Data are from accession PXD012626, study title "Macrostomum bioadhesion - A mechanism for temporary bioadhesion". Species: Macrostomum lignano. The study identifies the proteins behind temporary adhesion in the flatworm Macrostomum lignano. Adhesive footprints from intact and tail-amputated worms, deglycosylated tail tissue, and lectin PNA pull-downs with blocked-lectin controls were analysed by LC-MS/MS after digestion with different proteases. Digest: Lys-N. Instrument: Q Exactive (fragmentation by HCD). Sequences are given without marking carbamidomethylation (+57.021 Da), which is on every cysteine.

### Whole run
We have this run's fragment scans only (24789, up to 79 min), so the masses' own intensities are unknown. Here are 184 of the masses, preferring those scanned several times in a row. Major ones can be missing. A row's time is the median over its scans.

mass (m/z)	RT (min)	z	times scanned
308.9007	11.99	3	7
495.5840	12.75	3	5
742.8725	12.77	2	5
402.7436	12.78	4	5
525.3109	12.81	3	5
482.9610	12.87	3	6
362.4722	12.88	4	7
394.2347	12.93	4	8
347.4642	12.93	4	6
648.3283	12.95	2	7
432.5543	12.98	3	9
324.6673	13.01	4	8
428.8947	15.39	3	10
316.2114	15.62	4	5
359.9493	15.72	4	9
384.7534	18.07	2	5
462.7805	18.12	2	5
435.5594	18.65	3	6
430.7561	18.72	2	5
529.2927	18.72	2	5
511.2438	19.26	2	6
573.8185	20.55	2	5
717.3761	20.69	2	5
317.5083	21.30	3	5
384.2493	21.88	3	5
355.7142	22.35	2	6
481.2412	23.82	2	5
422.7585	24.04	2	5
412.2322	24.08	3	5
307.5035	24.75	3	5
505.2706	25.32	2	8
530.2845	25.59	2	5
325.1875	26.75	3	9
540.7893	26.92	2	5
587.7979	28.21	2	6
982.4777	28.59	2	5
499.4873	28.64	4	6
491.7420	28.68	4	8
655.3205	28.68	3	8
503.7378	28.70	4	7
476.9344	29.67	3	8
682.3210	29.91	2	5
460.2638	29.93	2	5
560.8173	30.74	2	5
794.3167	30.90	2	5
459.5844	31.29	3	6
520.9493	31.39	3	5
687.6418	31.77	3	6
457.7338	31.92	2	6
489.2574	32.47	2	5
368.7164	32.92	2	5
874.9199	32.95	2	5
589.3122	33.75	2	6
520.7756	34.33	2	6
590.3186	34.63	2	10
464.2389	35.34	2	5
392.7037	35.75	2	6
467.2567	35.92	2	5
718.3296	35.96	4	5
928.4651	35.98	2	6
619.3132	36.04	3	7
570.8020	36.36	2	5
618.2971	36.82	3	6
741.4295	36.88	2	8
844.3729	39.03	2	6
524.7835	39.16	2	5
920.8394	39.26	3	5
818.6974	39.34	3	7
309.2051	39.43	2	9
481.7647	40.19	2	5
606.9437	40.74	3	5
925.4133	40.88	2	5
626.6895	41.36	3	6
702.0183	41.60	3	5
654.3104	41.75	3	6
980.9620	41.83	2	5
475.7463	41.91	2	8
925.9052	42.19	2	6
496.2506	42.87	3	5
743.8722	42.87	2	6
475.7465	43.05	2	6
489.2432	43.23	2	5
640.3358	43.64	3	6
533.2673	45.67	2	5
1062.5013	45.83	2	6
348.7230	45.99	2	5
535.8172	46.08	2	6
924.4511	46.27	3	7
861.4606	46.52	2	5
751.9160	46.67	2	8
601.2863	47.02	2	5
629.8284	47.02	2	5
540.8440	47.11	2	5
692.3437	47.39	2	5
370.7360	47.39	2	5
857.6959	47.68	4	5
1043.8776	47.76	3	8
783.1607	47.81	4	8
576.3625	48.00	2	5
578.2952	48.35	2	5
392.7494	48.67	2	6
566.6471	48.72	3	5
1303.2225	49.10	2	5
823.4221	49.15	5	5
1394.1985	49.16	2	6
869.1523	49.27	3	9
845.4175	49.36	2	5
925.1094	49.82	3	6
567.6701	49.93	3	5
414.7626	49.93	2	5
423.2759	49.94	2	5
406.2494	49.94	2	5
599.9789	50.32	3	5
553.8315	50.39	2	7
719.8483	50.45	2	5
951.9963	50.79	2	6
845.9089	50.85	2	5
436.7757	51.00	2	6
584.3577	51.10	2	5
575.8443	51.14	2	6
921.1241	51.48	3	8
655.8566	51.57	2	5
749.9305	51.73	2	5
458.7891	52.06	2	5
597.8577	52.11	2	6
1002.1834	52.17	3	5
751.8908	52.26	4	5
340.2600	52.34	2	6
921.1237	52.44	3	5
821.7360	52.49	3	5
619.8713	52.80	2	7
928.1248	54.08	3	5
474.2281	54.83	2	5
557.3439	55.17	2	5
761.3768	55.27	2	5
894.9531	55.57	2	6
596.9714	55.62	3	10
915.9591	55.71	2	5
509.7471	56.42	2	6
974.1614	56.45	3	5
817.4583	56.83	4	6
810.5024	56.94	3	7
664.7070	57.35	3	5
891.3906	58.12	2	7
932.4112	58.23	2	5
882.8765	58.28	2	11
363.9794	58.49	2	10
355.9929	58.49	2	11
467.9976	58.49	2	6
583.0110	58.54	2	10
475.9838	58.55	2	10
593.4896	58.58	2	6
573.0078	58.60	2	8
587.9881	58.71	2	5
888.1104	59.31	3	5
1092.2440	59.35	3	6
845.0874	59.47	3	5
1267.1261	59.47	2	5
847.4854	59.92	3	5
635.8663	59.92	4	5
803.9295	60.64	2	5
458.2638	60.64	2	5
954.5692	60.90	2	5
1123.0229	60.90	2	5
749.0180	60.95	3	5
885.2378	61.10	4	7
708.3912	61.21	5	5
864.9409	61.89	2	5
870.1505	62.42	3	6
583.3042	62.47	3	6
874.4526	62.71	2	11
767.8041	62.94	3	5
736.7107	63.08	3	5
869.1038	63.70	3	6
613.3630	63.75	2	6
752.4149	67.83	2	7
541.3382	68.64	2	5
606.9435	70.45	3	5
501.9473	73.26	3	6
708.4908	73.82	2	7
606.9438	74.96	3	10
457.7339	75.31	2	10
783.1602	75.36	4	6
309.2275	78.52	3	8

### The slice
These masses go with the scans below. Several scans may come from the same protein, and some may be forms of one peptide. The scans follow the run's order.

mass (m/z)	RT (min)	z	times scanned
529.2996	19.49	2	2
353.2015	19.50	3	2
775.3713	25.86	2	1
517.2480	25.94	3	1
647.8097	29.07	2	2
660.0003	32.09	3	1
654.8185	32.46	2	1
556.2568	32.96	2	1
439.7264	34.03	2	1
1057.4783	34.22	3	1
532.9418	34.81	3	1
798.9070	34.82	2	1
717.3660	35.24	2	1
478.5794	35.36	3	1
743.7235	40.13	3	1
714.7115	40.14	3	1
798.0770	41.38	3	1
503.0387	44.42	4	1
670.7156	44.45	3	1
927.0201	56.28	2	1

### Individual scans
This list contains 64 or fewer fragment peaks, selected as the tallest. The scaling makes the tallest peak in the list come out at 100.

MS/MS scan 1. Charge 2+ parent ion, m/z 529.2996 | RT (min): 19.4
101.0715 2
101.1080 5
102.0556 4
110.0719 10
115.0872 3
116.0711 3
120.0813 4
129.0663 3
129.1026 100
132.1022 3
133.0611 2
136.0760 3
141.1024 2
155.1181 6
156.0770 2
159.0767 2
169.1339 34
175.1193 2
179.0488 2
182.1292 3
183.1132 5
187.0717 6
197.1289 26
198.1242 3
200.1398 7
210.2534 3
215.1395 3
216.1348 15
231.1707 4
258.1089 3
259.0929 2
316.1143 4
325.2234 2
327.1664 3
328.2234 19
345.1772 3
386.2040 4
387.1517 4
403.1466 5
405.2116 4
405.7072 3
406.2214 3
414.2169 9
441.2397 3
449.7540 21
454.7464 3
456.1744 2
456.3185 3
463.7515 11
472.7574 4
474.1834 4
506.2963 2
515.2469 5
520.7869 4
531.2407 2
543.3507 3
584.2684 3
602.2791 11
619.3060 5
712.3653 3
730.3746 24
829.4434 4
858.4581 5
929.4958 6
Likeliest peptide: KAGEESKPVL [firm]
Explained peaks:
- 132.1022: y1 +L
- 231.1707: y2 +V
- 328.2234: y3 +P
- 456.3185: y4 +K
- 543.3507: y5 +S
- 858.4581: y8 +GEE
- 929.4958: y9 +A
- 200.1398: b2 +KA
- 386.2040: b4 +GE
- 515.2469: b5 +E
- 602.2791: b6 +S
- 730.3746: b7 +K
- 414.2169: b8++ +P
- 463.7515: b9++ +V
- 182.1292: b2-H2O
- 183.1132: b2-NH3
- 584.2684: b6-H2O
- 712.3653: b7-H2O
- 405.2116: b8-H2O++
- 405.7072: b8-NH3++
- 454.7464: b9-H2O++
- 101.1080: a1
- 520.7869: prec-NH3++
- 258.1089: internal AGE
- 316.1143: internal GEE
- 325.2234: internal KPV
- 327.1664: internal ESK-H2O
- 345.1772: internal ESK
- 387.1517: internal AGEE
- 403.1466: internal GEES
- 102.0556: imm E

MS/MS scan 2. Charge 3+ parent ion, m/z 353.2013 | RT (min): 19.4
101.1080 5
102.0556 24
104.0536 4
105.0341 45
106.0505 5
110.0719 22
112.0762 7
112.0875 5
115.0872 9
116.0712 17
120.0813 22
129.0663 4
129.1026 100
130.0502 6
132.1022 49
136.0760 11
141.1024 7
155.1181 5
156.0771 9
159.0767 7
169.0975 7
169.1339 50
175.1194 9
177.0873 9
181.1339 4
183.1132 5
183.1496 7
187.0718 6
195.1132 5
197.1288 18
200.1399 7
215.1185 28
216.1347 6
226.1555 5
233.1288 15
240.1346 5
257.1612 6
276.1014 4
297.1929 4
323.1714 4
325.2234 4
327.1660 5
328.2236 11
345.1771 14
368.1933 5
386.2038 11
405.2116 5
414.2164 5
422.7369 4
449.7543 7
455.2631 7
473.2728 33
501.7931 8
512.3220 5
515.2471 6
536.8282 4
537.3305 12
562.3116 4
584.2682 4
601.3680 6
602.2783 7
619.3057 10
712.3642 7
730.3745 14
The same neutral mass as scan 1, in a different charge state and at about the same time. The peaks in common include that scan's b2, b4, b5, b6, b7, b8++, y1 and y3.
Likeliest peptide: KAGEESKPVL [firm]
Explained peaks:
- 132.1022: y1 +L
- 328.2236: y3 +PV
- 200.1399: b2 +KA
- 257.1612: b3 +G
- 386.2038: b4 +E
- 515.2471: b5 +E
- 602.2783: b6 +S
- 730.3745: b7 +K
- 414.2164: b8++ +P
- 183.1132: b2-NH3
- 240.1346: b3-NH3
- 368.1933: b4-H2O
- 584.2682: b6-H2O
- 712.3642: b7-H2O
- 405.2116: b8-H2O++
- 101.1080: a1
- 102.0556: imm E

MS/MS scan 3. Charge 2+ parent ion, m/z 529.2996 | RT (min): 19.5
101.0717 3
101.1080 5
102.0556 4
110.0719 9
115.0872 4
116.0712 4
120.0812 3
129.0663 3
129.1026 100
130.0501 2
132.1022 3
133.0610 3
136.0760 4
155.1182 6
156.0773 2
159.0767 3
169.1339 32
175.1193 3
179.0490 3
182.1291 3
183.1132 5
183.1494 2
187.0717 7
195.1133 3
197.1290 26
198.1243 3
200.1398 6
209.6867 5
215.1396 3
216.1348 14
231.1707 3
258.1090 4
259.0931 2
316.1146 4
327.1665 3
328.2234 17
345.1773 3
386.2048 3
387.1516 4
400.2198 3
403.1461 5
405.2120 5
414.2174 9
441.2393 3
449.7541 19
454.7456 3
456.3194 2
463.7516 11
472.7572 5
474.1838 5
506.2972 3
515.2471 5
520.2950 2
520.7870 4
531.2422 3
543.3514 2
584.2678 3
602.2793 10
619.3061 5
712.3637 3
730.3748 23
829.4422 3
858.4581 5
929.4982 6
Same precursor as scan 1 and at about the same time. The peaks in common include that scan's b9++, y1, y2, y3, y4, y5, y8 and y9.
Likeliest peptide: KAGEESKPVL [firm]
Explained peaks:
- 132.1022: y1 +L
- 231.1707: y2 +V
- 328.2234: y3 +P
- 456.3194: y4 +K
- 543.3514: y5 +S
- 858.4581: y8 +GEE
- 929.4982: y9 +A
- 200.1398: b2 +KA
- 386.2048: b4 +GE
- 515.2471: b5 +E
- 602.2793: b6 +S
- 730.3748: b7 +K
- 414.2174: b8++ +P
- 463.7516: b9++ +V
- 182.1291: b2-H2O
- 183.1132: b2-NH3
- 584.2678: b6-H2O
- 712.3637: b7-H2O
- 405.2120: b8-H2O++
- 454.7456: b9-H2O++
- 101.1080: a1
- 520.2950: prec-H2O++
- 520.7870: prec-NH3++
- 258.1090: internal AGE
- 316.1146: internal GEE
- 327.1665: internal ESK-H2O
- 345.1773: internal ESK
- 387.1516: internal AGEE
- 403.1461: internal GEES
- 102.0556: imm E

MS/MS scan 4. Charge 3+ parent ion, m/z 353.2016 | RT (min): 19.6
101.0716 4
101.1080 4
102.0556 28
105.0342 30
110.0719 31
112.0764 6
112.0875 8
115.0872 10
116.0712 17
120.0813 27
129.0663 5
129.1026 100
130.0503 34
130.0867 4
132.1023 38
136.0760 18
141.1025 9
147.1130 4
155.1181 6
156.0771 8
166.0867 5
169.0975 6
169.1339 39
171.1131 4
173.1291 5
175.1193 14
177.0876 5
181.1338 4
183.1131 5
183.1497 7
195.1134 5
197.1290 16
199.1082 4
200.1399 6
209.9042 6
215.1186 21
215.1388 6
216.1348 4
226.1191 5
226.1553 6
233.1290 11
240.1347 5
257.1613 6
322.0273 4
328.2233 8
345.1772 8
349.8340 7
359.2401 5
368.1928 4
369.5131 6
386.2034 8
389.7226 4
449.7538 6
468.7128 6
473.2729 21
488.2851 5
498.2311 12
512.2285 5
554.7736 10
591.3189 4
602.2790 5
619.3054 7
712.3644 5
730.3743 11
Same precursor as scan 2 and at about the same time. Recurring here: scan 2's b2, b3, b4, b6, b7, y1 and y3.
Likeliest peptide: KAGEESKPVL [good]
Explained peaks:
- 132.1023: y1 +L
- 328.2233: y3 +PV
- 200.1399: b2 +KA
- 257.1613: b3 +G
- 386.2034: b4 +E
- 602.2790: b6 +ES
- 730.3743: b7 +K
- 183.1131: b2-NH3
- 240.1347: b3-NH3
- 368.1928: b4-H2O
- 712.3644: b7-H2O
- 101.1080: a1
- 102.0556: imm E

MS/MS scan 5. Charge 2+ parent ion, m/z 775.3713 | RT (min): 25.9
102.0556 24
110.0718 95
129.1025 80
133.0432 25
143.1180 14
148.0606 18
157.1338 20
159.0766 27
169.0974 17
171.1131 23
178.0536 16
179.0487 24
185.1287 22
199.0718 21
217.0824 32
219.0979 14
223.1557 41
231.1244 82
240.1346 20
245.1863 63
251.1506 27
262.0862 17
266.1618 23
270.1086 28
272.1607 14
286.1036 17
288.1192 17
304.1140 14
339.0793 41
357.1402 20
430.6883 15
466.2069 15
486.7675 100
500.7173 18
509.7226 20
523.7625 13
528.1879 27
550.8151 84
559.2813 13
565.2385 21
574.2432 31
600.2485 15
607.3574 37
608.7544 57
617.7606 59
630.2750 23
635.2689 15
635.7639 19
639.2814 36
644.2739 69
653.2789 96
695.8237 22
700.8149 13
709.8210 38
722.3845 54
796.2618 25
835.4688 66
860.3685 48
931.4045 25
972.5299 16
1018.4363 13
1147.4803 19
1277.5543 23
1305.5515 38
Likeliest peptide: KRECNGDASESALL [firm]
Explained peaks:
- 245.1863: y2 +LL
- 860.3685: b7
- 430.6883: b7++
- 931.4045: b8 +A
- 466.2069: b8++
- 1018.4363: b9 +S
- 509.7226: b9++
- 1147.4803: b10 +E
- 574.2432: b10++
- 617.7606: b11++ +S
- 1305.5515: b12 +A
- 653.2789: b12++
- 709.8210: b13++ +L
- 500.7173: b9-H2O++
- 565.2385: b10-H2O++
- 608.7544: b11-H2O++
- 644.2739: b12-H2O++
- 700.8149: b13-H2O++
- 1277.5543: a12
- 270.1086: internal ASE-H2O
- 272.1607: internal SAL
- 286.1036: internal SES-H2O
- 288.1192: internal ASE
- 304.1140: internal SES
- 102.0556: imm E
- 133.0432: imm C(cam)

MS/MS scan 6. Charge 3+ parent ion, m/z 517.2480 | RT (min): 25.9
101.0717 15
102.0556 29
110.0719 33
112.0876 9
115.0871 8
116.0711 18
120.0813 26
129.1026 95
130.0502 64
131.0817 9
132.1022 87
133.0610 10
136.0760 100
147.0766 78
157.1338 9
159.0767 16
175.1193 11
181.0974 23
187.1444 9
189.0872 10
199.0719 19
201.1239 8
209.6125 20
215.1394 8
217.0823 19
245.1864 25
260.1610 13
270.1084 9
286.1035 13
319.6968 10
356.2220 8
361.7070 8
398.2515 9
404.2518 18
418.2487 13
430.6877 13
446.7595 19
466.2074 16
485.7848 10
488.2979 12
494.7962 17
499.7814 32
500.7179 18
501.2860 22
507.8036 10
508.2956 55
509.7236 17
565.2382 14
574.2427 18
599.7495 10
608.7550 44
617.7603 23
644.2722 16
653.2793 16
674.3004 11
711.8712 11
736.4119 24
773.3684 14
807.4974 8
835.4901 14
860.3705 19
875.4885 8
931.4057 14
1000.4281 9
The same neutral mass as scan 5, in a different charge state and at about the same time. Recurring here: scan 5's b7++, b8, b8++, b9++, b10++, b11++, b12++ and y2.
Likeliest peptide: KRECNGDASESALL [firm]
Explained peaks:
- 132.1022: y1 +L
- 245.1864: y2 +L
- 860.3705: b7
- 430.6877: b7++
- 931.4057: b8 +A
- 466.2074: b8++
- 509.7236: b9++ +S
- 574.2427: b10++ +E
- 617.7603: b11++ +S
- 653.2793: b12++ +A
- 1000.4281: b9-H2O
- 500.7179: b9-H2O++
- 565.2382: b10-H2O++
- 608.7550: b11-H2O++
- 644.2722: b12-H2O++
- 102.0556: imm E
- 112.0876: imm R-NH3

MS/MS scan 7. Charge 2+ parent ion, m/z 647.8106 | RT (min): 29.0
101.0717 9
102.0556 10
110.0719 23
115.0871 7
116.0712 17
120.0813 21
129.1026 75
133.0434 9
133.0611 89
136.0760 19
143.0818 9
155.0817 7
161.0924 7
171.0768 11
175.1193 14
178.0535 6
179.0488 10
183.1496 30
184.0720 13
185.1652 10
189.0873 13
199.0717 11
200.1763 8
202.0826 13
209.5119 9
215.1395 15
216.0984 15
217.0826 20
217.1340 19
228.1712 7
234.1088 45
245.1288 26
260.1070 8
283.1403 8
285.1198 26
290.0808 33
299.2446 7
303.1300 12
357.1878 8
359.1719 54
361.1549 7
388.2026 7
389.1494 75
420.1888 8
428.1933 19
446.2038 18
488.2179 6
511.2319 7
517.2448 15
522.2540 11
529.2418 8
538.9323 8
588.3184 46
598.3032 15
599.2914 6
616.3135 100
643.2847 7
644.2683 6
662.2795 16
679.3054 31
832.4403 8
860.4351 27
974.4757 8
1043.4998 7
Likeliest peptide: KVCEVPFNSTN [firm]
Explained peaks:
- 133.0611: y1 +N
- 234.1088: y2 +T
- 679.3054: y6
- 228.1712: b2 +KV
- 388.2026: b3 +C
- 517.2448: b4 +E
- 616.3135: b5 +V
- 357.1878: b6++ +P
- 860.4351: b7 +F
- 974.4757: b8 +N
- 216.0984: y2-H2O
- 217.0826: y2-NH3
- 303.1300: y3-H2O
- 662.2795: y6-NH3
- 598.3032: b5-H2O
- 599.2914: b5-NH3
- 1043.4998: b9-H2O
- 522.2540: b9-H2O++
- 200.1763: a2
- 588.3184: a5
- 832.4403: a7
- 359.1719: internal PFN
- 389.1494: internal VCE
- 446.2038: internal PFNS
- 488.2179: internal VCEV
- 102.0556: imm E
- 120.0813: imm F
- 133.0434: imm C(cam)

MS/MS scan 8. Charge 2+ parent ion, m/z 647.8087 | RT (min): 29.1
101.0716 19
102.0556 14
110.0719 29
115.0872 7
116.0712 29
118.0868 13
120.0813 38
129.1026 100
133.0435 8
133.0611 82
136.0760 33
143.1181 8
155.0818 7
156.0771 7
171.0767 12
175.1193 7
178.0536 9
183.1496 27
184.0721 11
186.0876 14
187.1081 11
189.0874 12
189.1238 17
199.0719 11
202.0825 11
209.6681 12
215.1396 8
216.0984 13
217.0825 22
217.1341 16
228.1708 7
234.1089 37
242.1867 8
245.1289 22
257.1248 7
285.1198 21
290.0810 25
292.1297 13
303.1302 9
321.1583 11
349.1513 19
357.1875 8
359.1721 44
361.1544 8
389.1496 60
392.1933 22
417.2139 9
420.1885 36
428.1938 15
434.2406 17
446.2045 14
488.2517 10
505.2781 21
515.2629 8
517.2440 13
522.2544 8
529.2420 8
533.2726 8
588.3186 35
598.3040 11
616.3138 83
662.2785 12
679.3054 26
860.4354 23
Same precursor as scan 7 and at about the same time. The peaks in common include that scan's b2, b4, b5, b6++, b7, y1, y2 and y6.
Likeliest peptide: KVCEVPFNSTN [firm]
Explained peaks:
- 133.0611: y1 +N
- 234.1089: y2 +T
- 679.3054: y6
- 228.1708: b2 +KV
- 517.2440: b4 +CE
- 616.3138: b5 +V
- 357.1875: b6++ +P
- 860.4354: b7 +F
- 216.0984: y2-H2O
- 217.0825: y2-NH3
- 303.1302: y3-H2O
- 662.2785: y6-NH3
- 598.3040: b5-H2O
- 522.2544: b9-H2O++
- 588.3186: a5
- 349.1513: internal FNS
- 359.1721: internal PFN
- 389.1496: internal VCE
- 446.2045: internal PFNS
- 102.0556: imm E
- 120.0813: imm F
- 133.0435: imm C(cam)

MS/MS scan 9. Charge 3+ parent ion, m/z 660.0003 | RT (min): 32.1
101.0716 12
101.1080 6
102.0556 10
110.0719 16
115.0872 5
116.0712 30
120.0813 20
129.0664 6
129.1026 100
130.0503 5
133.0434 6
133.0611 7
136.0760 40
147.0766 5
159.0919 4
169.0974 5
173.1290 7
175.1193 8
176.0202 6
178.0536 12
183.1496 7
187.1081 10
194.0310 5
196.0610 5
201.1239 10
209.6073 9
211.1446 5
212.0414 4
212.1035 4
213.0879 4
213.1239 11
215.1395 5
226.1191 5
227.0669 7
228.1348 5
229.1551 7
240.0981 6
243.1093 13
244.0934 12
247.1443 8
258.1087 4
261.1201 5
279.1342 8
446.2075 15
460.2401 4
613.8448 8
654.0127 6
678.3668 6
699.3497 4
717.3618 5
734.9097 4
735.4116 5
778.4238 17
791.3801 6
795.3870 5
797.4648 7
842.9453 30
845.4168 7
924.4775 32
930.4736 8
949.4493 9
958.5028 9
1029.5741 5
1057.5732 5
Likeliest peptide: KCVELSVGGVSAYRQNNP [good]
Explained peaks:
- 116.0712: y1 +P
- 791.3801: y6
- 949.4493: y8 +SA
- 717.3618: b6
- 930.4736: b9 +VGG
- 212.1035: y2-H2O
- 213.0879: y2-NH3
- 699.3497: b6-H2O
- 101.1080: a1
- 101.0716: imm Q
- 102.0556: imm E
- 133.0434: imm C(cam)
- 136.0760: imm Y

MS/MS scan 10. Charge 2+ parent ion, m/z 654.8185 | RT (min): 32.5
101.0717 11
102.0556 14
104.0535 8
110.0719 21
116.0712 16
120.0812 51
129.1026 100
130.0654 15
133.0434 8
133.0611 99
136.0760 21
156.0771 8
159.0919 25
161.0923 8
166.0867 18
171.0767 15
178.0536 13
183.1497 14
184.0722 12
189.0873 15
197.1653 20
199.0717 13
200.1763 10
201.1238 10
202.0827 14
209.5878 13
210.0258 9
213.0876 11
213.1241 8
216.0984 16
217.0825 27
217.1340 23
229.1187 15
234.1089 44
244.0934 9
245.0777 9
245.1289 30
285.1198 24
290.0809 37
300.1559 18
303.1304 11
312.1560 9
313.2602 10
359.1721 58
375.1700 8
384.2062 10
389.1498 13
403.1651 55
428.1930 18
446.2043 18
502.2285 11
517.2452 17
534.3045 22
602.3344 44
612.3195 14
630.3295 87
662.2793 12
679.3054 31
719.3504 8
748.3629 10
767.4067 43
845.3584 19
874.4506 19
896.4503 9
Likeliest peptide: KVCEIPFNSTN [firm]
Explained peaks:
- 133.0611: y1 +N
- 234.1089: y2 +T
- 679.3054: y6
- 517.2452: b4
- 630.3295: b5 +I
- 874.4506: b7 +PF
- 216.0984: y2-H2O
- 217.0825: y2-NH3
- 303.1304: y3-H2O
- 662.2793: y6-NH3
- 612.3195: b5-H2O
- 200.1763: a2
- 602.3344: a5
- 359.1721: internal PFN
- 389.1498: internal VCE
- 403.1651: internal CEI
- 446.2043: internal PFNS
- 102.0556: imm E
- 120.0812: imm F
- 133.0434: imm C(cam)

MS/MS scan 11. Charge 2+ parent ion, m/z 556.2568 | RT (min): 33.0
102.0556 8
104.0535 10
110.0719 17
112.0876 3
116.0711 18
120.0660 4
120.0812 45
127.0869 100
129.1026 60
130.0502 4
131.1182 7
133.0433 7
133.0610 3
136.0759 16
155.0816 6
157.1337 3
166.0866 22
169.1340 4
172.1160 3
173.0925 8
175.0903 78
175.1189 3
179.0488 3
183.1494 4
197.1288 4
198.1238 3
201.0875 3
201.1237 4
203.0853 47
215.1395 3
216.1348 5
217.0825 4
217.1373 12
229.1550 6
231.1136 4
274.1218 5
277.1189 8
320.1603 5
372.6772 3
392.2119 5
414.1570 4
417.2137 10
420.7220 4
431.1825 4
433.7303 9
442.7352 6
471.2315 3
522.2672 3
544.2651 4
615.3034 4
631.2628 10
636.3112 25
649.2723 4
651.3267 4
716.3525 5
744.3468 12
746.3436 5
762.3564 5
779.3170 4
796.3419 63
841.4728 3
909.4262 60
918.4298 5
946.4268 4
Likeliest peptide: AMLCNRAEF [firm]
Explained peaks:
- 166.0866: y1 +F
- 522.2672: y4 +RAE
- 636.3112: y5 +N
- 796.3419: y6 +C
- 909.4262: y7 +L
- 203.0853: b2 +AM
- 746.3436: b6
- 946.4268: b8 +AE
- 277.1189: y2-H2O
- 779.3170: y6-NH3
- 175.0903: a2
- 918.4298: a8
- 173.0925: internal AE-CO
- 201.0875: internal AE
- 274.1218: internal LC
- 431.1825: internal CNR
- 471.2315: internal NRAE
- 544.2651: internal LCNR
- 102.0556: imm E
- 104.0535: imm M
- 112.0876: imm R-NH3
- 120.0812: imm F
- 133.0433: imm C(cam)

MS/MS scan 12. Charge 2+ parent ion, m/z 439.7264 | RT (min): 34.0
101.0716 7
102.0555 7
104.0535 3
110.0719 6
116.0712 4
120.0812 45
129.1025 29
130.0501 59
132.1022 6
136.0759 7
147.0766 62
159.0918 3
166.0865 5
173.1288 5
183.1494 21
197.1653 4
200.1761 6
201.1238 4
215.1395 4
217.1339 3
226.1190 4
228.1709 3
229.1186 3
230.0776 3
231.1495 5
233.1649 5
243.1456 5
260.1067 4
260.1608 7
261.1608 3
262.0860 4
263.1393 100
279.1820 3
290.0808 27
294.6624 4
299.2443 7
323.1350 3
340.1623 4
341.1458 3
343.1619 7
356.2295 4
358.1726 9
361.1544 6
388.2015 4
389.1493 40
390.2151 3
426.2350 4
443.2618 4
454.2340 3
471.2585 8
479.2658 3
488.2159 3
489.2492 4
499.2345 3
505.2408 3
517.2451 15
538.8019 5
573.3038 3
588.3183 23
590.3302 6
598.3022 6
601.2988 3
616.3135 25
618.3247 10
Against scan 8, this peptide measures about 416.16 Da lighter. The peaks in common include that scan's b2, b4 and b5. Moved by the same mass: scan 8's y6 to 263.1393 (y2 here).
Likeliest peptide: KVCEVPF [firm]
Explained peaks:
- 166.0865: y1 +F
- 263.1393: y2 +P
- 228.1709: b2 +KV
- 388.2015: b3 +C
- 517.2451: b4 +E
- 616.3135: b5 +V
- 499.2345: b4-H2O
- 598.3022: b5-H2O
- 200.1761: a2
- 489.2492: a4
- 588.3183: a5
- 389.1493: internal VCE
- 488.2159: internal VCEV
- 102.0555: imm E
- 120.0812: imm F

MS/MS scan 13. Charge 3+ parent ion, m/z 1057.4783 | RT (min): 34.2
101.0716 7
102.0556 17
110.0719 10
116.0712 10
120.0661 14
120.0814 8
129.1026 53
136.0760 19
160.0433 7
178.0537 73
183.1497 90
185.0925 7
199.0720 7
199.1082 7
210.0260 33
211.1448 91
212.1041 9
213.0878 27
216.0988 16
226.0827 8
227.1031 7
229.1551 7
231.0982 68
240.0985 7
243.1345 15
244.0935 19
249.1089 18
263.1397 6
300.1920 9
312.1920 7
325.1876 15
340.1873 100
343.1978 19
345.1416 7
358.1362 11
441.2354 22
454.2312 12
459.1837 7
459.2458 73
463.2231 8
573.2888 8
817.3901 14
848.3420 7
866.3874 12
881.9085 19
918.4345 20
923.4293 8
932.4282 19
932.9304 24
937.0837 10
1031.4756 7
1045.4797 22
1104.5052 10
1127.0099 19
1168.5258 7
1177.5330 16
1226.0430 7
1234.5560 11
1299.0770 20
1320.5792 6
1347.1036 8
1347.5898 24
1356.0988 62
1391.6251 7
Likeliest peptide: KVDNSCLTGESEAQSRTPEYTNENPLET picked at isotope +1 [firm]
Explained peaks:
- 120.0661: y1 +T
- 249.1089: y2 +E
- 459.2458: y4 +PL
- 573.2888: y5 +N
- 343.1978: b3 +KVD
- 817.3901: b7
- 918.4345: b8 +T
- 1104.5052: b10 +GE
- 1320.5792: b12 +SE
- 1391.6251: b13 +A
- 881.9085: b16++ +QSR
- 932.4282: b17++ +T
- 1045.4797: b19++ +PE
- 1127.0099: b20++ +Y
- 1177.5330: b21++ +T
- 1234.5560: b22++ +N
- 1299.0770: b23++ +E
- 1356.0988: b24++ +N
- 102.0556: y1-H2O
- 231.0982: y2-H2O
- 441.2354: y4-H2O
- 211.1448: b2-NH3
- 325.1876: b3-H2O
- 923.4293: b17-H2O++
- 1168.5258: b21-H2O++
- 1226.0430: b22-NH3++
- 1347.1036: b24-H2O++
- 1347.5898: b24-NH3++
- 199.1082: internal TP
- 212.1041: internal NP
- 216.0988: internal QS
- 226.0827: internal NE-H2O
- 227.1031: internal PE
- 243.1345: internal LE
- 244.0935: internal NE
- 340.1873: internal PLE
- 345.1416: internal TNE
- 358.1362: internal NEN
- 454.2312: internal ENPL
- 459.1837: internal TNEN
- 101.0716: imm Q
- 136.0760: imm Y
- 932.9304: b17++ 13C

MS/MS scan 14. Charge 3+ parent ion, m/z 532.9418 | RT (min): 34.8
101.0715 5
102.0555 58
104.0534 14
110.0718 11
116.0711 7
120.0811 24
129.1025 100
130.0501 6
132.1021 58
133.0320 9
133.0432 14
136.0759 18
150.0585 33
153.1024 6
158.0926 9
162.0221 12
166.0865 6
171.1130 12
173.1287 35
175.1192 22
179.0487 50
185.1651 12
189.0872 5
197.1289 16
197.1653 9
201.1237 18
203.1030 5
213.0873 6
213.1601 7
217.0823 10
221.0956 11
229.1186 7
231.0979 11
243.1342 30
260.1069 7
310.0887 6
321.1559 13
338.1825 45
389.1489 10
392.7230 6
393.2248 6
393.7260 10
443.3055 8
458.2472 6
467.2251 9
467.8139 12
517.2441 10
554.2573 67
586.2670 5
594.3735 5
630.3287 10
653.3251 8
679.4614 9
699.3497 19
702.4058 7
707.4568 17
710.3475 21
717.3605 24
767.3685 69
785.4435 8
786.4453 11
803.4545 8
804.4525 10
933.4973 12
Likeliest peptide: KCVELSIGGVSEYR [firm]
Explained peaks:
- 175.1192: y1 +R
- 338.1825: y2 +Y
- 467.2251: y3 +E
- 554.2573: y4 +S
- 653.3251: y5 +V
- 710.3475: y6 +G
- 767.3685: y7 +G
- 517.2441: b4
- 630.3287: b5 +L
- 717.3605: b6 +S
- 158.0926: y1-NH3
- 321.1559: y2-NH3
- 699.3497: b6-H2O
- 389.1489: internal CVE
- 102.0555: imm E
- 133.0432: imm C(cam)
- 136.0759: imm Y

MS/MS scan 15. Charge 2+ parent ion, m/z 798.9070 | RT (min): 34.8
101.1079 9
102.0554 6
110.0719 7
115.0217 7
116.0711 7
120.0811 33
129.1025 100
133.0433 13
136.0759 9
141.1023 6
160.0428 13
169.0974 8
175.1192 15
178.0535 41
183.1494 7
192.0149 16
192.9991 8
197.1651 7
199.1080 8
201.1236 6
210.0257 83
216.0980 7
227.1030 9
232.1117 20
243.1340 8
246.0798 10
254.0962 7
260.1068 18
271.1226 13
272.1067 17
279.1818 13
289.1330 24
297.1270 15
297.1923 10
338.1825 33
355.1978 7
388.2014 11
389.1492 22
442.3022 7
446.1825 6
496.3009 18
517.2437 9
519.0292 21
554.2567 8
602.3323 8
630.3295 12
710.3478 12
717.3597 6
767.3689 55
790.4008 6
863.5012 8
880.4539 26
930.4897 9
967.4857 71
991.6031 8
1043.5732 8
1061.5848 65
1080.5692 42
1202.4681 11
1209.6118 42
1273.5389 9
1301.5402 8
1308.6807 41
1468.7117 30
Same neutral mass as scan 14, at another charge and at about the same time. Shared peaks include that scan's b4, b5, b6, y1, y2, y4, y6 and y7.
Likeliest peptide: KCVELSIGGVSEYR [firm]
Explained peaks:
- 175.1192: y1 +R
- 338.1825: y2 +Y
- 554.2567: y4 +SE
- 710.3478: y6 +GV
- 767.3689: y7 +G
- 880.4539: y8 +I
- 967.4857: y9 +S
- 1080.5692: y10 +L
- 1209.6118: y11 +E
- 1308.6807: y12 +V
- 1468.7117: y13 +C
- 289.1330: b2 +KC
- 388.2014: b3 +V
- 517.2437: b4 +E
- 630.3295: b5 +L
- 717.3597: b6 +S
- 271.1226: b2-H2O
- 272.1067: b2-NH3
- 101.1079: a1
- 602.3323: a5
- 790.4008: prec-NH3++
- 201.1236: internal LS
- 232.1117: internal CV-CO
- 243.1340: internal EL
- 260.1068: internal CV
- 389.1492: internal CVE
- 102.0554: imm E
- 133.0433: imm C(cam)
- 136.0759: imm Y

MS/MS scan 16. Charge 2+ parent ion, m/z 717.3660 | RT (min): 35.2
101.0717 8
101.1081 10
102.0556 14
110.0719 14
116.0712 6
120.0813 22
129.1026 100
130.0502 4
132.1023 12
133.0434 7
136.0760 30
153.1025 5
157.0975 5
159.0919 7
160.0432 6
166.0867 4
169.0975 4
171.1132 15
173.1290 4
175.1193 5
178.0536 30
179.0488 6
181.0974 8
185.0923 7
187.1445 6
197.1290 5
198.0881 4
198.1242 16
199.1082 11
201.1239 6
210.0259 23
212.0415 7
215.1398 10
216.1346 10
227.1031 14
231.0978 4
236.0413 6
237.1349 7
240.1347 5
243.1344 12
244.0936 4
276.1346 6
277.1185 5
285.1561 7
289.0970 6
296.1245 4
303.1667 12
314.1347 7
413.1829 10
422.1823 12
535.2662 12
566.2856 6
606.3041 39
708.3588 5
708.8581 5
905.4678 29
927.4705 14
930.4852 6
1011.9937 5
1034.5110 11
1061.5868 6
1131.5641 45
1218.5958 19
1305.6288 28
Likeliest peptide: KSSPEWIALSRC [firm]
Explained peaks:
- 179.0488: y1 +C
- 422.1823: y3 +SR
- 535.2662: y4 +L
- 606.3041: y5 +A
- 905.4678: y7 +WI
- 1034.5110: y8 +E
- 1131.5641: y9 +P
- 566.2856: y9++
- 1218.5958: y10 +S
- 1305.6288: y11 +S
- 216.1346: b2 +KS
- 303.1667: b3 +S
- 198.1242: b2-H2O
- 199.1082: b2-NH3
- 285.1561: b3-H2O
- 101.1081: a1
- 708.3588: prec-H2O++
- 708.8581: prec-NH3++
- 296.1245: internal SPE-H2O
- 314.1347: internal SPE
- 413.1829: internal PEW
- 102.0556: imm E
- 133.0434: imm C(cam)
- 159.0919: imm W

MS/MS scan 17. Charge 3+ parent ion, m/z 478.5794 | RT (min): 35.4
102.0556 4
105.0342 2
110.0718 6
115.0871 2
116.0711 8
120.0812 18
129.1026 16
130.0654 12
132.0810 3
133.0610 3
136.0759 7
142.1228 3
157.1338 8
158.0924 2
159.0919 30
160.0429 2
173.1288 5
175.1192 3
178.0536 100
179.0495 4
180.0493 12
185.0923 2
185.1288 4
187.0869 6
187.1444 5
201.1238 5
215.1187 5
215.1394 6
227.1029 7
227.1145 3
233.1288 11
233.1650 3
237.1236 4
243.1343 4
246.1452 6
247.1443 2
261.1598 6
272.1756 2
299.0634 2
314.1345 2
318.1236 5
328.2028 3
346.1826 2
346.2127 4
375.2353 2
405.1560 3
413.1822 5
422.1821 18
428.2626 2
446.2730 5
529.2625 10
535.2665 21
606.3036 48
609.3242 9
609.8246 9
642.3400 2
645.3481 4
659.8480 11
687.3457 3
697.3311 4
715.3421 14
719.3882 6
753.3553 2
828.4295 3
Same neutral mass as scan 16, at another charge and at about the same time. Shared peaks include scan 16's y1, y3, y4 and y5.
Likeliest peptide: KSSPEWIALSRC [firm]
Explained peaks:
- 179.0495: y1 +C
- 422.1821: y3 +SR
- 535.2665: y4 +L
- 606.3036: y5 +A
- 719.3882: y6 +I
- 529.2625: b5
- 715.3421: b6 +W
- 828.4295: b7 +I
- 318.1236: y2-NH3
- 405.1560: y3-NH3
- 697.3311: b6-H2O
- 687.3457: a6
- 314.1345: internal SPE
- 413.1822: internal PEW
- 428.2626: internal ALSR
- 102.0556: imm E
- 159.0919: imm W

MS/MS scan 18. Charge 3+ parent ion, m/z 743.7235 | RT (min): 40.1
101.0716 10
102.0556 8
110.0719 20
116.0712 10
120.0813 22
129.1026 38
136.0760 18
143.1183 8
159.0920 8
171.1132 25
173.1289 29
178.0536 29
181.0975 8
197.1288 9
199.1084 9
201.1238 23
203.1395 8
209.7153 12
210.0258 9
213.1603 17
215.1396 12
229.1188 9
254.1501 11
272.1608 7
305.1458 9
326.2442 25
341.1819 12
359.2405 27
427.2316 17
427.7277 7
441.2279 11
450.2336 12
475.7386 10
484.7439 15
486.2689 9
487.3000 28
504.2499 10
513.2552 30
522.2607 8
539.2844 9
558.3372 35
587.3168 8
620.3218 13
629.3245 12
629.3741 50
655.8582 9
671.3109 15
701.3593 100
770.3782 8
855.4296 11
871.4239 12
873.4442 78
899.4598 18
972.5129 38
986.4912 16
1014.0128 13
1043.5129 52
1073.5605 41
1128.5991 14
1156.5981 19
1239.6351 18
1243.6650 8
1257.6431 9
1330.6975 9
Likeliest peptide: SRLETNPTSGLTVEDAAQRLA [firm]
Explained peaks:
- 203.1395: y2 +LA
- 359.2405: y3 +R
- 487.3000: y4 +Q
- 558.3372: y5 +A
- 629.3741: y6 +A
- 873.4442: y8 +ED
- 972.5129: y9 +V
- 1073.5605: y10 +T
- 1243.6650: y12 +GL
- 1330.6975: y13 +S
- 486.2689: b4
- 587.3168: b5 +T
- 701.3593: b6 +N
- 899.4598: b8 +PT
- 450.2336: b8++
- 986.4912: b9 +S
- 1043.5129: b10 +G
- 522.2607: b10++
- 1156.5981: b11 +L
- 1257.6431: b12 +T
- 629.3245: b12++
- 1014.0128: b19++
- 855.4296: y8-H2O
- 441.2279: b8-H2O++
- 484.7439: b9-H2O++
- 513.2552: b10-H2O++
- 1239.6351: b12-H2O
- 620.3218: b12-H2O++
- 1128.5991: a11
- 143.1183: internal GL-CO
- 171.1132: internal GL
- 173.1289: internal TV-CO
- 181.0975: internal PT-H2O
- 197.1288: internal LT-H2O
- 199.1084: internal PT
- 201.1238: internal TV
- 215.1396: internal LT
- 229.1188: internal VE
- 254.1501: internal GLT-H2O
- 272.1608: internal GLT
- 101.0716: imm Q
- 102.0556: imm E

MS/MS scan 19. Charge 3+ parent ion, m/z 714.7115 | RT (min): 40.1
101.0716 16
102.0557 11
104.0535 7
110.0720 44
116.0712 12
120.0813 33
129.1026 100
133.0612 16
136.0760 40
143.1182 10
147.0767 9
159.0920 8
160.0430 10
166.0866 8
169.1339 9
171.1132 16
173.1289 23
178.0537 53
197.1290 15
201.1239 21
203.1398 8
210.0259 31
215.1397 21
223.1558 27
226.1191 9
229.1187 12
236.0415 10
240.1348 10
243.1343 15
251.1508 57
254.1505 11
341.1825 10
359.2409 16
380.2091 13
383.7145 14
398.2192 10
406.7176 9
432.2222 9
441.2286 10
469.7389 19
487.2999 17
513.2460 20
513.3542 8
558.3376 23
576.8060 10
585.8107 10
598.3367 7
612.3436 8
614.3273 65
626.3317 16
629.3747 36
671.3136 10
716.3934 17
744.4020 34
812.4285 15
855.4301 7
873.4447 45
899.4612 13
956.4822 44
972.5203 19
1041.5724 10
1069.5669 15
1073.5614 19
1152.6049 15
Compared with scan 18, the neutral mass is about 87.04 Da lighter. Shared peaks include that scan's y2, y3, y4, y5, y6, y8, y9 and y10. Moved by the same mass, divided by the ion's charge: that scan's b6 to 614.3273 (b5 here), b8 to 812.4285 (b7 here), b8++ to 406.7176 (b7++ here), b9 to 899.4612 (b8 here), b10 to 956.4822 (b9 here).
Likeliest peptide: RLETNPTSGLTVEDAAQRLA [firm]
Explained peaks:
- 203.1398: y2 +LA
- 359.2409: y3 +R
- 487.2999: y4 +Q
- 558.3376: y5 +A
- 629.3747: y6 +A
- 744.4020: y7 +D
- 873.4447: y8 +E
- 972.5203: y9 +V
- 1073.5614: y10 +T
- 614.3273: b5
- 812.4285: b7 +PT
- 406.7176: b7++
- 899.4612: b8 +S
- 956.4822: b9 +G
- 1069.5669: b10 +L
- 585.8107: b11++ +T
- 612.3436: y6-NH3
- 855.4301: y8-H2O
- 441.2286: b8-H2O++
- 469.7389: b9-H2O++
- 1152.6049: b11-H2O
- 576.8060: b11-H2O++
- 1041.5724: a10
- 101.0716: imm Q
- 102.0557: imm E

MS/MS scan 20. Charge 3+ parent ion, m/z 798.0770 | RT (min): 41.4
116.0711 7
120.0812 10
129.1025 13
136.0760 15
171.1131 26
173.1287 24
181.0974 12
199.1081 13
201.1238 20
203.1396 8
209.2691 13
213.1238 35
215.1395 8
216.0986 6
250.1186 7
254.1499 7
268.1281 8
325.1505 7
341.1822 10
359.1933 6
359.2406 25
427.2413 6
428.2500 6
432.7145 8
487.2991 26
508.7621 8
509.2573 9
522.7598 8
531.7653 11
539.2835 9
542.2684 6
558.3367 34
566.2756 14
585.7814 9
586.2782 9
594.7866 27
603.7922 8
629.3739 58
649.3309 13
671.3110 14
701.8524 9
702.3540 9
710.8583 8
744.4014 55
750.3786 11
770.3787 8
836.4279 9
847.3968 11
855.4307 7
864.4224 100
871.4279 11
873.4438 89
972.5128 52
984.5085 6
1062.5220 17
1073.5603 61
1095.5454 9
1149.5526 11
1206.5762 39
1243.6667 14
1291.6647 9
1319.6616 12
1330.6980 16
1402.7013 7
Relative to scan 18, this peptide measures about 163.06 Da heavier. The peaks in common include scan 18's y4, y5, y6, y8, y9, y10, y12 and y13. Moved by the same mass, divided by the ion's charge: scan 18's b4 to 649.3309 (b5 here), b5 to 750.3786 (b6 here), b6 to 864.4224 (b7 here), b8 to 1062.5220 (b9 here), b8++ to 531.7653 (b9++ here).
Likeliest peptide: YSRLETNPTSGLTVEDAAQRLA [firm]
Explained peaks:
- 203.1396: y2 +LA
- 359.2406: y3 +R
- 487.2991: y4 +Q
- 558.3367: y5 +A
- 629.3739: y6 +A
- 744.4014: y7 +D
- 873.4438: y8 +E
- 972.5128: y9 +V
- 1073.5603: y10 +T
- 1243.6667: y12 +GL
- 1330.6980: y13 +S
- 649.3309: b5
- 750.3786: b6 +T
- 864.4224: b7 +N
- 432.7145: b7++
- 1062.5220: b9 +PT
- 531.7653: b9++
- 1149.5526: b10 +S
- 1206.5762: b11 +G
- 603.7922: b11++
- 1319.6616: b12 +L
- 710.8583: b13++ +T
- 1095.5454: b20++
- 855.4307: y8-H2O
- 984.5085: y19-H2O++
- 847.3968: b7-NH3
- 522.7598: b9-H2O++
- 566.2756: b10-H2O++
- 594.7866: b11-H2O++
- 1402.7013: b13-H2O
- 701.8524: b13-H2O++
- 836.4279: a7
- 1291.6647: a12
- 171.1131: internal GL
- 173.1287: internal TV-CO
- 181.0974: internal PT-H2O
- 199.1081: internal PT
- 201.1238: internal TV
- 215.1395: internal LT
- 216.0986: internal TN
- 359.1933: internal TSGL
- 427.2413: internal AAQR
- 136.0760: imm Y
- 702.3540: b13-H2O++ 13C

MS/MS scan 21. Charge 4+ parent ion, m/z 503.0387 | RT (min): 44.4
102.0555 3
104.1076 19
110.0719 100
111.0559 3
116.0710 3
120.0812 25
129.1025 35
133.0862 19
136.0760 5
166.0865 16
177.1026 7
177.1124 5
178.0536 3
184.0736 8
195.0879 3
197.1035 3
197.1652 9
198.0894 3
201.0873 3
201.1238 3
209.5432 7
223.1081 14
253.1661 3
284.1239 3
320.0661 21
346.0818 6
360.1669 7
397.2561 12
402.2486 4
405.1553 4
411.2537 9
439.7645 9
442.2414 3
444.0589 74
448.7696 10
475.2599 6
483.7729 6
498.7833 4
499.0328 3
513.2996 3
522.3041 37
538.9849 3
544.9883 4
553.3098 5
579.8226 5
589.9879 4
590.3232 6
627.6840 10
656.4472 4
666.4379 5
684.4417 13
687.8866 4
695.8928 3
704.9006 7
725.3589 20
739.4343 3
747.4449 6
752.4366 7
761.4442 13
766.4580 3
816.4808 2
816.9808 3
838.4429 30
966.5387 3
Likeliest peptide: KLGDRIPADIRIITSHGF [good]
Explained peaks:
- 166.0865: y1 +F
- 223.1081: y2 +G
- 360.1669: y3 +H
- 522.3041: y9++
- 579.8226: y10++ +D
- 589.9879: y16+++
- 627.6840: y17+++ +L
- 966.5387: b9
- 483.7729: b9++
- 513.2996: y9-H2O++
- 553.3098: b5-NH3
- 475.2599: b9-NH3++
- 816.4808: b15-H2O++
- 816.9808: b15-NH3++
- 498.7833: prec-NH3++++
- 284.1239: internal PAD
- 442.2414: internal LGDR
- 110.0719: imm H
- 120.0812: imm F
- 499.0328: prec-NH3++++ 13C
- 590.3232: y16+++ 13C

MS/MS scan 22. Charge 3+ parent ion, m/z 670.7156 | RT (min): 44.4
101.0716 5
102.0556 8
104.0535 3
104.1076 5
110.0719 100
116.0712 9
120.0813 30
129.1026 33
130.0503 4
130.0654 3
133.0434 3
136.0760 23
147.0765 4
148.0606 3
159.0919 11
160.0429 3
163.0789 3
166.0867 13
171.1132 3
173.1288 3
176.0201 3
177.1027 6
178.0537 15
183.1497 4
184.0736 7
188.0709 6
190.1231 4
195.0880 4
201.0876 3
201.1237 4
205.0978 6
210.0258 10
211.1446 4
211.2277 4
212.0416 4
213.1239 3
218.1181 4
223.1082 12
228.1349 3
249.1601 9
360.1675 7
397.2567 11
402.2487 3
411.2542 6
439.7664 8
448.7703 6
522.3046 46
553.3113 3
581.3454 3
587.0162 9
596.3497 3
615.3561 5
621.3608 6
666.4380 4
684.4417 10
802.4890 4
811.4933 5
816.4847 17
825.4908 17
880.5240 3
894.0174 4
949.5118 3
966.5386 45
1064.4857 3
Likeliest peptide: KLGDRIPADIRIITSHGF picked at isotope +1 [tentative]
Explained peaks:
- 166.0867: y1 +F
- 223.1082: y2 +G
- 360.1675: y3 +H
- 522.3046: y9++
- 966.5386: b9
- 825.4908: b15++
- 894.0174: b16++ +H
- 205.0978: y2-H2O
- 553.3113: b5-NH3
- 949.5118: b9-NH3
- 816.4847: b15-H2O++
- 171.1132: internal LG
- 183.1497: internal IP-CO
- 195.0880: internal HG
- 211.1446: internal IP
- 110.0719: imm H
- 120.0813: imm F

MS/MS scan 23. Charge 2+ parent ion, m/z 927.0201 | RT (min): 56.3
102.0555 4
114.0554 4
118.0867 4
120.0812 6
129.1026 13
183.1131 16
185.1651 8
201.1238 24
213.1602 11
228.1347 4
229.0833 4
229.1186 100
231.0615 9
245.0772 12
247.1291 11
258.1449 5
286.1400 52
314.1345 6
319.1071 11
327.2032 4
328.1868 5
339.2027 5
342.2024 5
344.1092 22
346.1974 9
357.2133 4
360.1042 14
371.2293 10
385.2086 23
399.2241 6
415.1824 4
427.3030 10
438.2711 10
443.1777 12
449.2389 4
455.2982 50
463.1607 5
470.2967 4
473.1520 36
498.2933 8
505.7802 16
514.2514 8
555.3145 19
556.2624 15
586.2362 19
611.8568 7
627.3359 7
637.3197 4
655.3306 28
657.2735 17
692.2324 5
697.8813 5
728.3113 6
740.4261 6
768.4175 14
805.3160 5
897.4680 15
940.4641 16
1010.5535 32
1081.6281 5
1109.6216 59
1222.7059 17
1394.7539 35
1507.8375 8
Likeliest peptide: KLNVPSEELVIGDIVEV [firm]
Explained peaks:
- 118.0867: y1 +V
- 247.1291: y2 +E
- 346.1974: y3 +V
- 455.2982: b4
- 897.4680: b8
- 449.2389: b8++
- 1010.5535: b9 +L
- 505.7802: b9++
- 1109.6216: b10 +V
- 555.3145: b10++
- 1222.7059: b11 +I
- 611.8568: b11++
- 1394.7539: b13 +GD
- 697.8813: b13++
- 1507.8375: b14 +I
- 229.1186: y2-H2O
- 328.1868: y3-H2O
- 339.2027: b3-NH3
- 438.2711: b4-NH3
- 427.3030: a4
- 1081.6281: a10
- 185.1651: internal LV-CO
- 213.1602: internal LV
- 228.1347: internal LN
- 286.1400: internal IGD
- 314.1345: internal PSE
- 327.2032: internal LNV
- 342.2024: internal ELV
- 385.2086: internal VIGD
- 399.2241: internal IGDI
- 443.1777: internal PSEE
- 556.2624: internal PSEEL
- 655.3306: internal PSEELV
- 102.0555: imm E

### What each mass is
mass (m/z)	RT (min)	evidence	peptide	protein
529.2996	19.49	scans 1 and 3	KAGEESKPVL	Cation_ATPase_N domain-containing protein (A0A1I8IUH4)
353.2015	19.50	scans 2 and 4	KAGEESKPVL	Cation_ATPase_N domain-containing protein (A0A1I8IUH4)
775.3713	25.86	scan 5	KRECNGDASESALL	Cation_ATPase_N domain-containing protein (A0A1I8IUH4)
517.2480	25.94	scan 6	KRECNGDASESALL	Cation_ATPase_N domain-containing protein (A0A1I8IUH4)
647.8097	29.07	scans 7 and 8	KVCEVPFNSTN	Cation_ATPase_N domain-containing protein (A0A1I8IUH4)
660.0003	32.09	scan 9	KCVELSVGGVSAYRQNNP	a variant or close relative of Cation_ATPase_N domain-containing protein (A0A1I8IUH4)
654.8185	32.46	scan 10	KVCEIPFNSTN	a variant or close relative of Cation_ATPase_N domain-containing protein (A0A1I8IUH4)
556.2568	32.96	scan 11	AMLCNRAEF	Cation_ATPase_N domain-containing protein (A0A1I8IUH4)
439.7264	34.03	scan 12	KVCEVPF	Cation_ATPase_N domain-containing protein (A0A1I8IUH4)
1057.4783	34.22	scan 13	KVDNSCLTGESEAQSRTPEYTNENPLET picked at isotope +1	Cation_ATPase_N domain-containing protein (A0A1I8IUH4)
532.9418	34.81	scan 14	KCVELSIGGVSEYR	Cation_ATPase_N domain-containing protein (A0A1I8IUH4)
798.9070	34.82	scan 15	KCVELSIGGVSEYR	Cation_ATPase_N domain-containing protein (A0A1I8IUH4)
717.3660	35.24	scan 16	KSSPEWIALSRC	Cation_ATPase_N domain-containing protein (A0A1I8IUH4)
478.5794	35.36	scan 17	KSSPEWIALSRC	Cation_ATPase_N domain-containing protein (A0A1I8IUH4)
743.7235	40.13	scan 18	SRLETNPTSGLTVEDAAQRLA	Cation_ATPase_N domain-containing protein (A0A1I8IUH4)
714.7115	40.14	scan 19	RLETNPTSGLTVEDAAQRLA	Cation_ATPase_N domain-containing protein (A0A1I8IUH4)
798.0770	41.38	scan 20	YSRLETNPTSGLTVEDAAQRLA	Cation_ATPase_N domain-containing protein (A0A1I8IUH4)
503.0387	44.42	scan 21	KLGDRIPADIRIITSHGF	Cation_ATPase_N domain-containing protein (A0A1I8IUH4)
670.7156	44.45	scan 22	KLGDRIPADIRIITSHGF picked at isotope +1 (uncertain)	Cation_ATPase_N domain-containing protein (A0A1I8IUH4), if the peptide is right
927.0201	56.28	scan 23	KLNVPSEELVIGDIVEV	Cation_ATPase_N domain-containing protein (A0A1I8IUH4)

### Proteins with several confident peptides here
- Scans 1, 2, 3, 4, 5, 6, 7, 8, 9, 10, 11, 12, 13, 14, 15, 16, 17, 18, 19, 20, 21 and 23: 15 peptides of Cation_ATPase_N domain-containing protein (A0A1I8IUH4) or of its close relatives. Scan 22 may belong here too.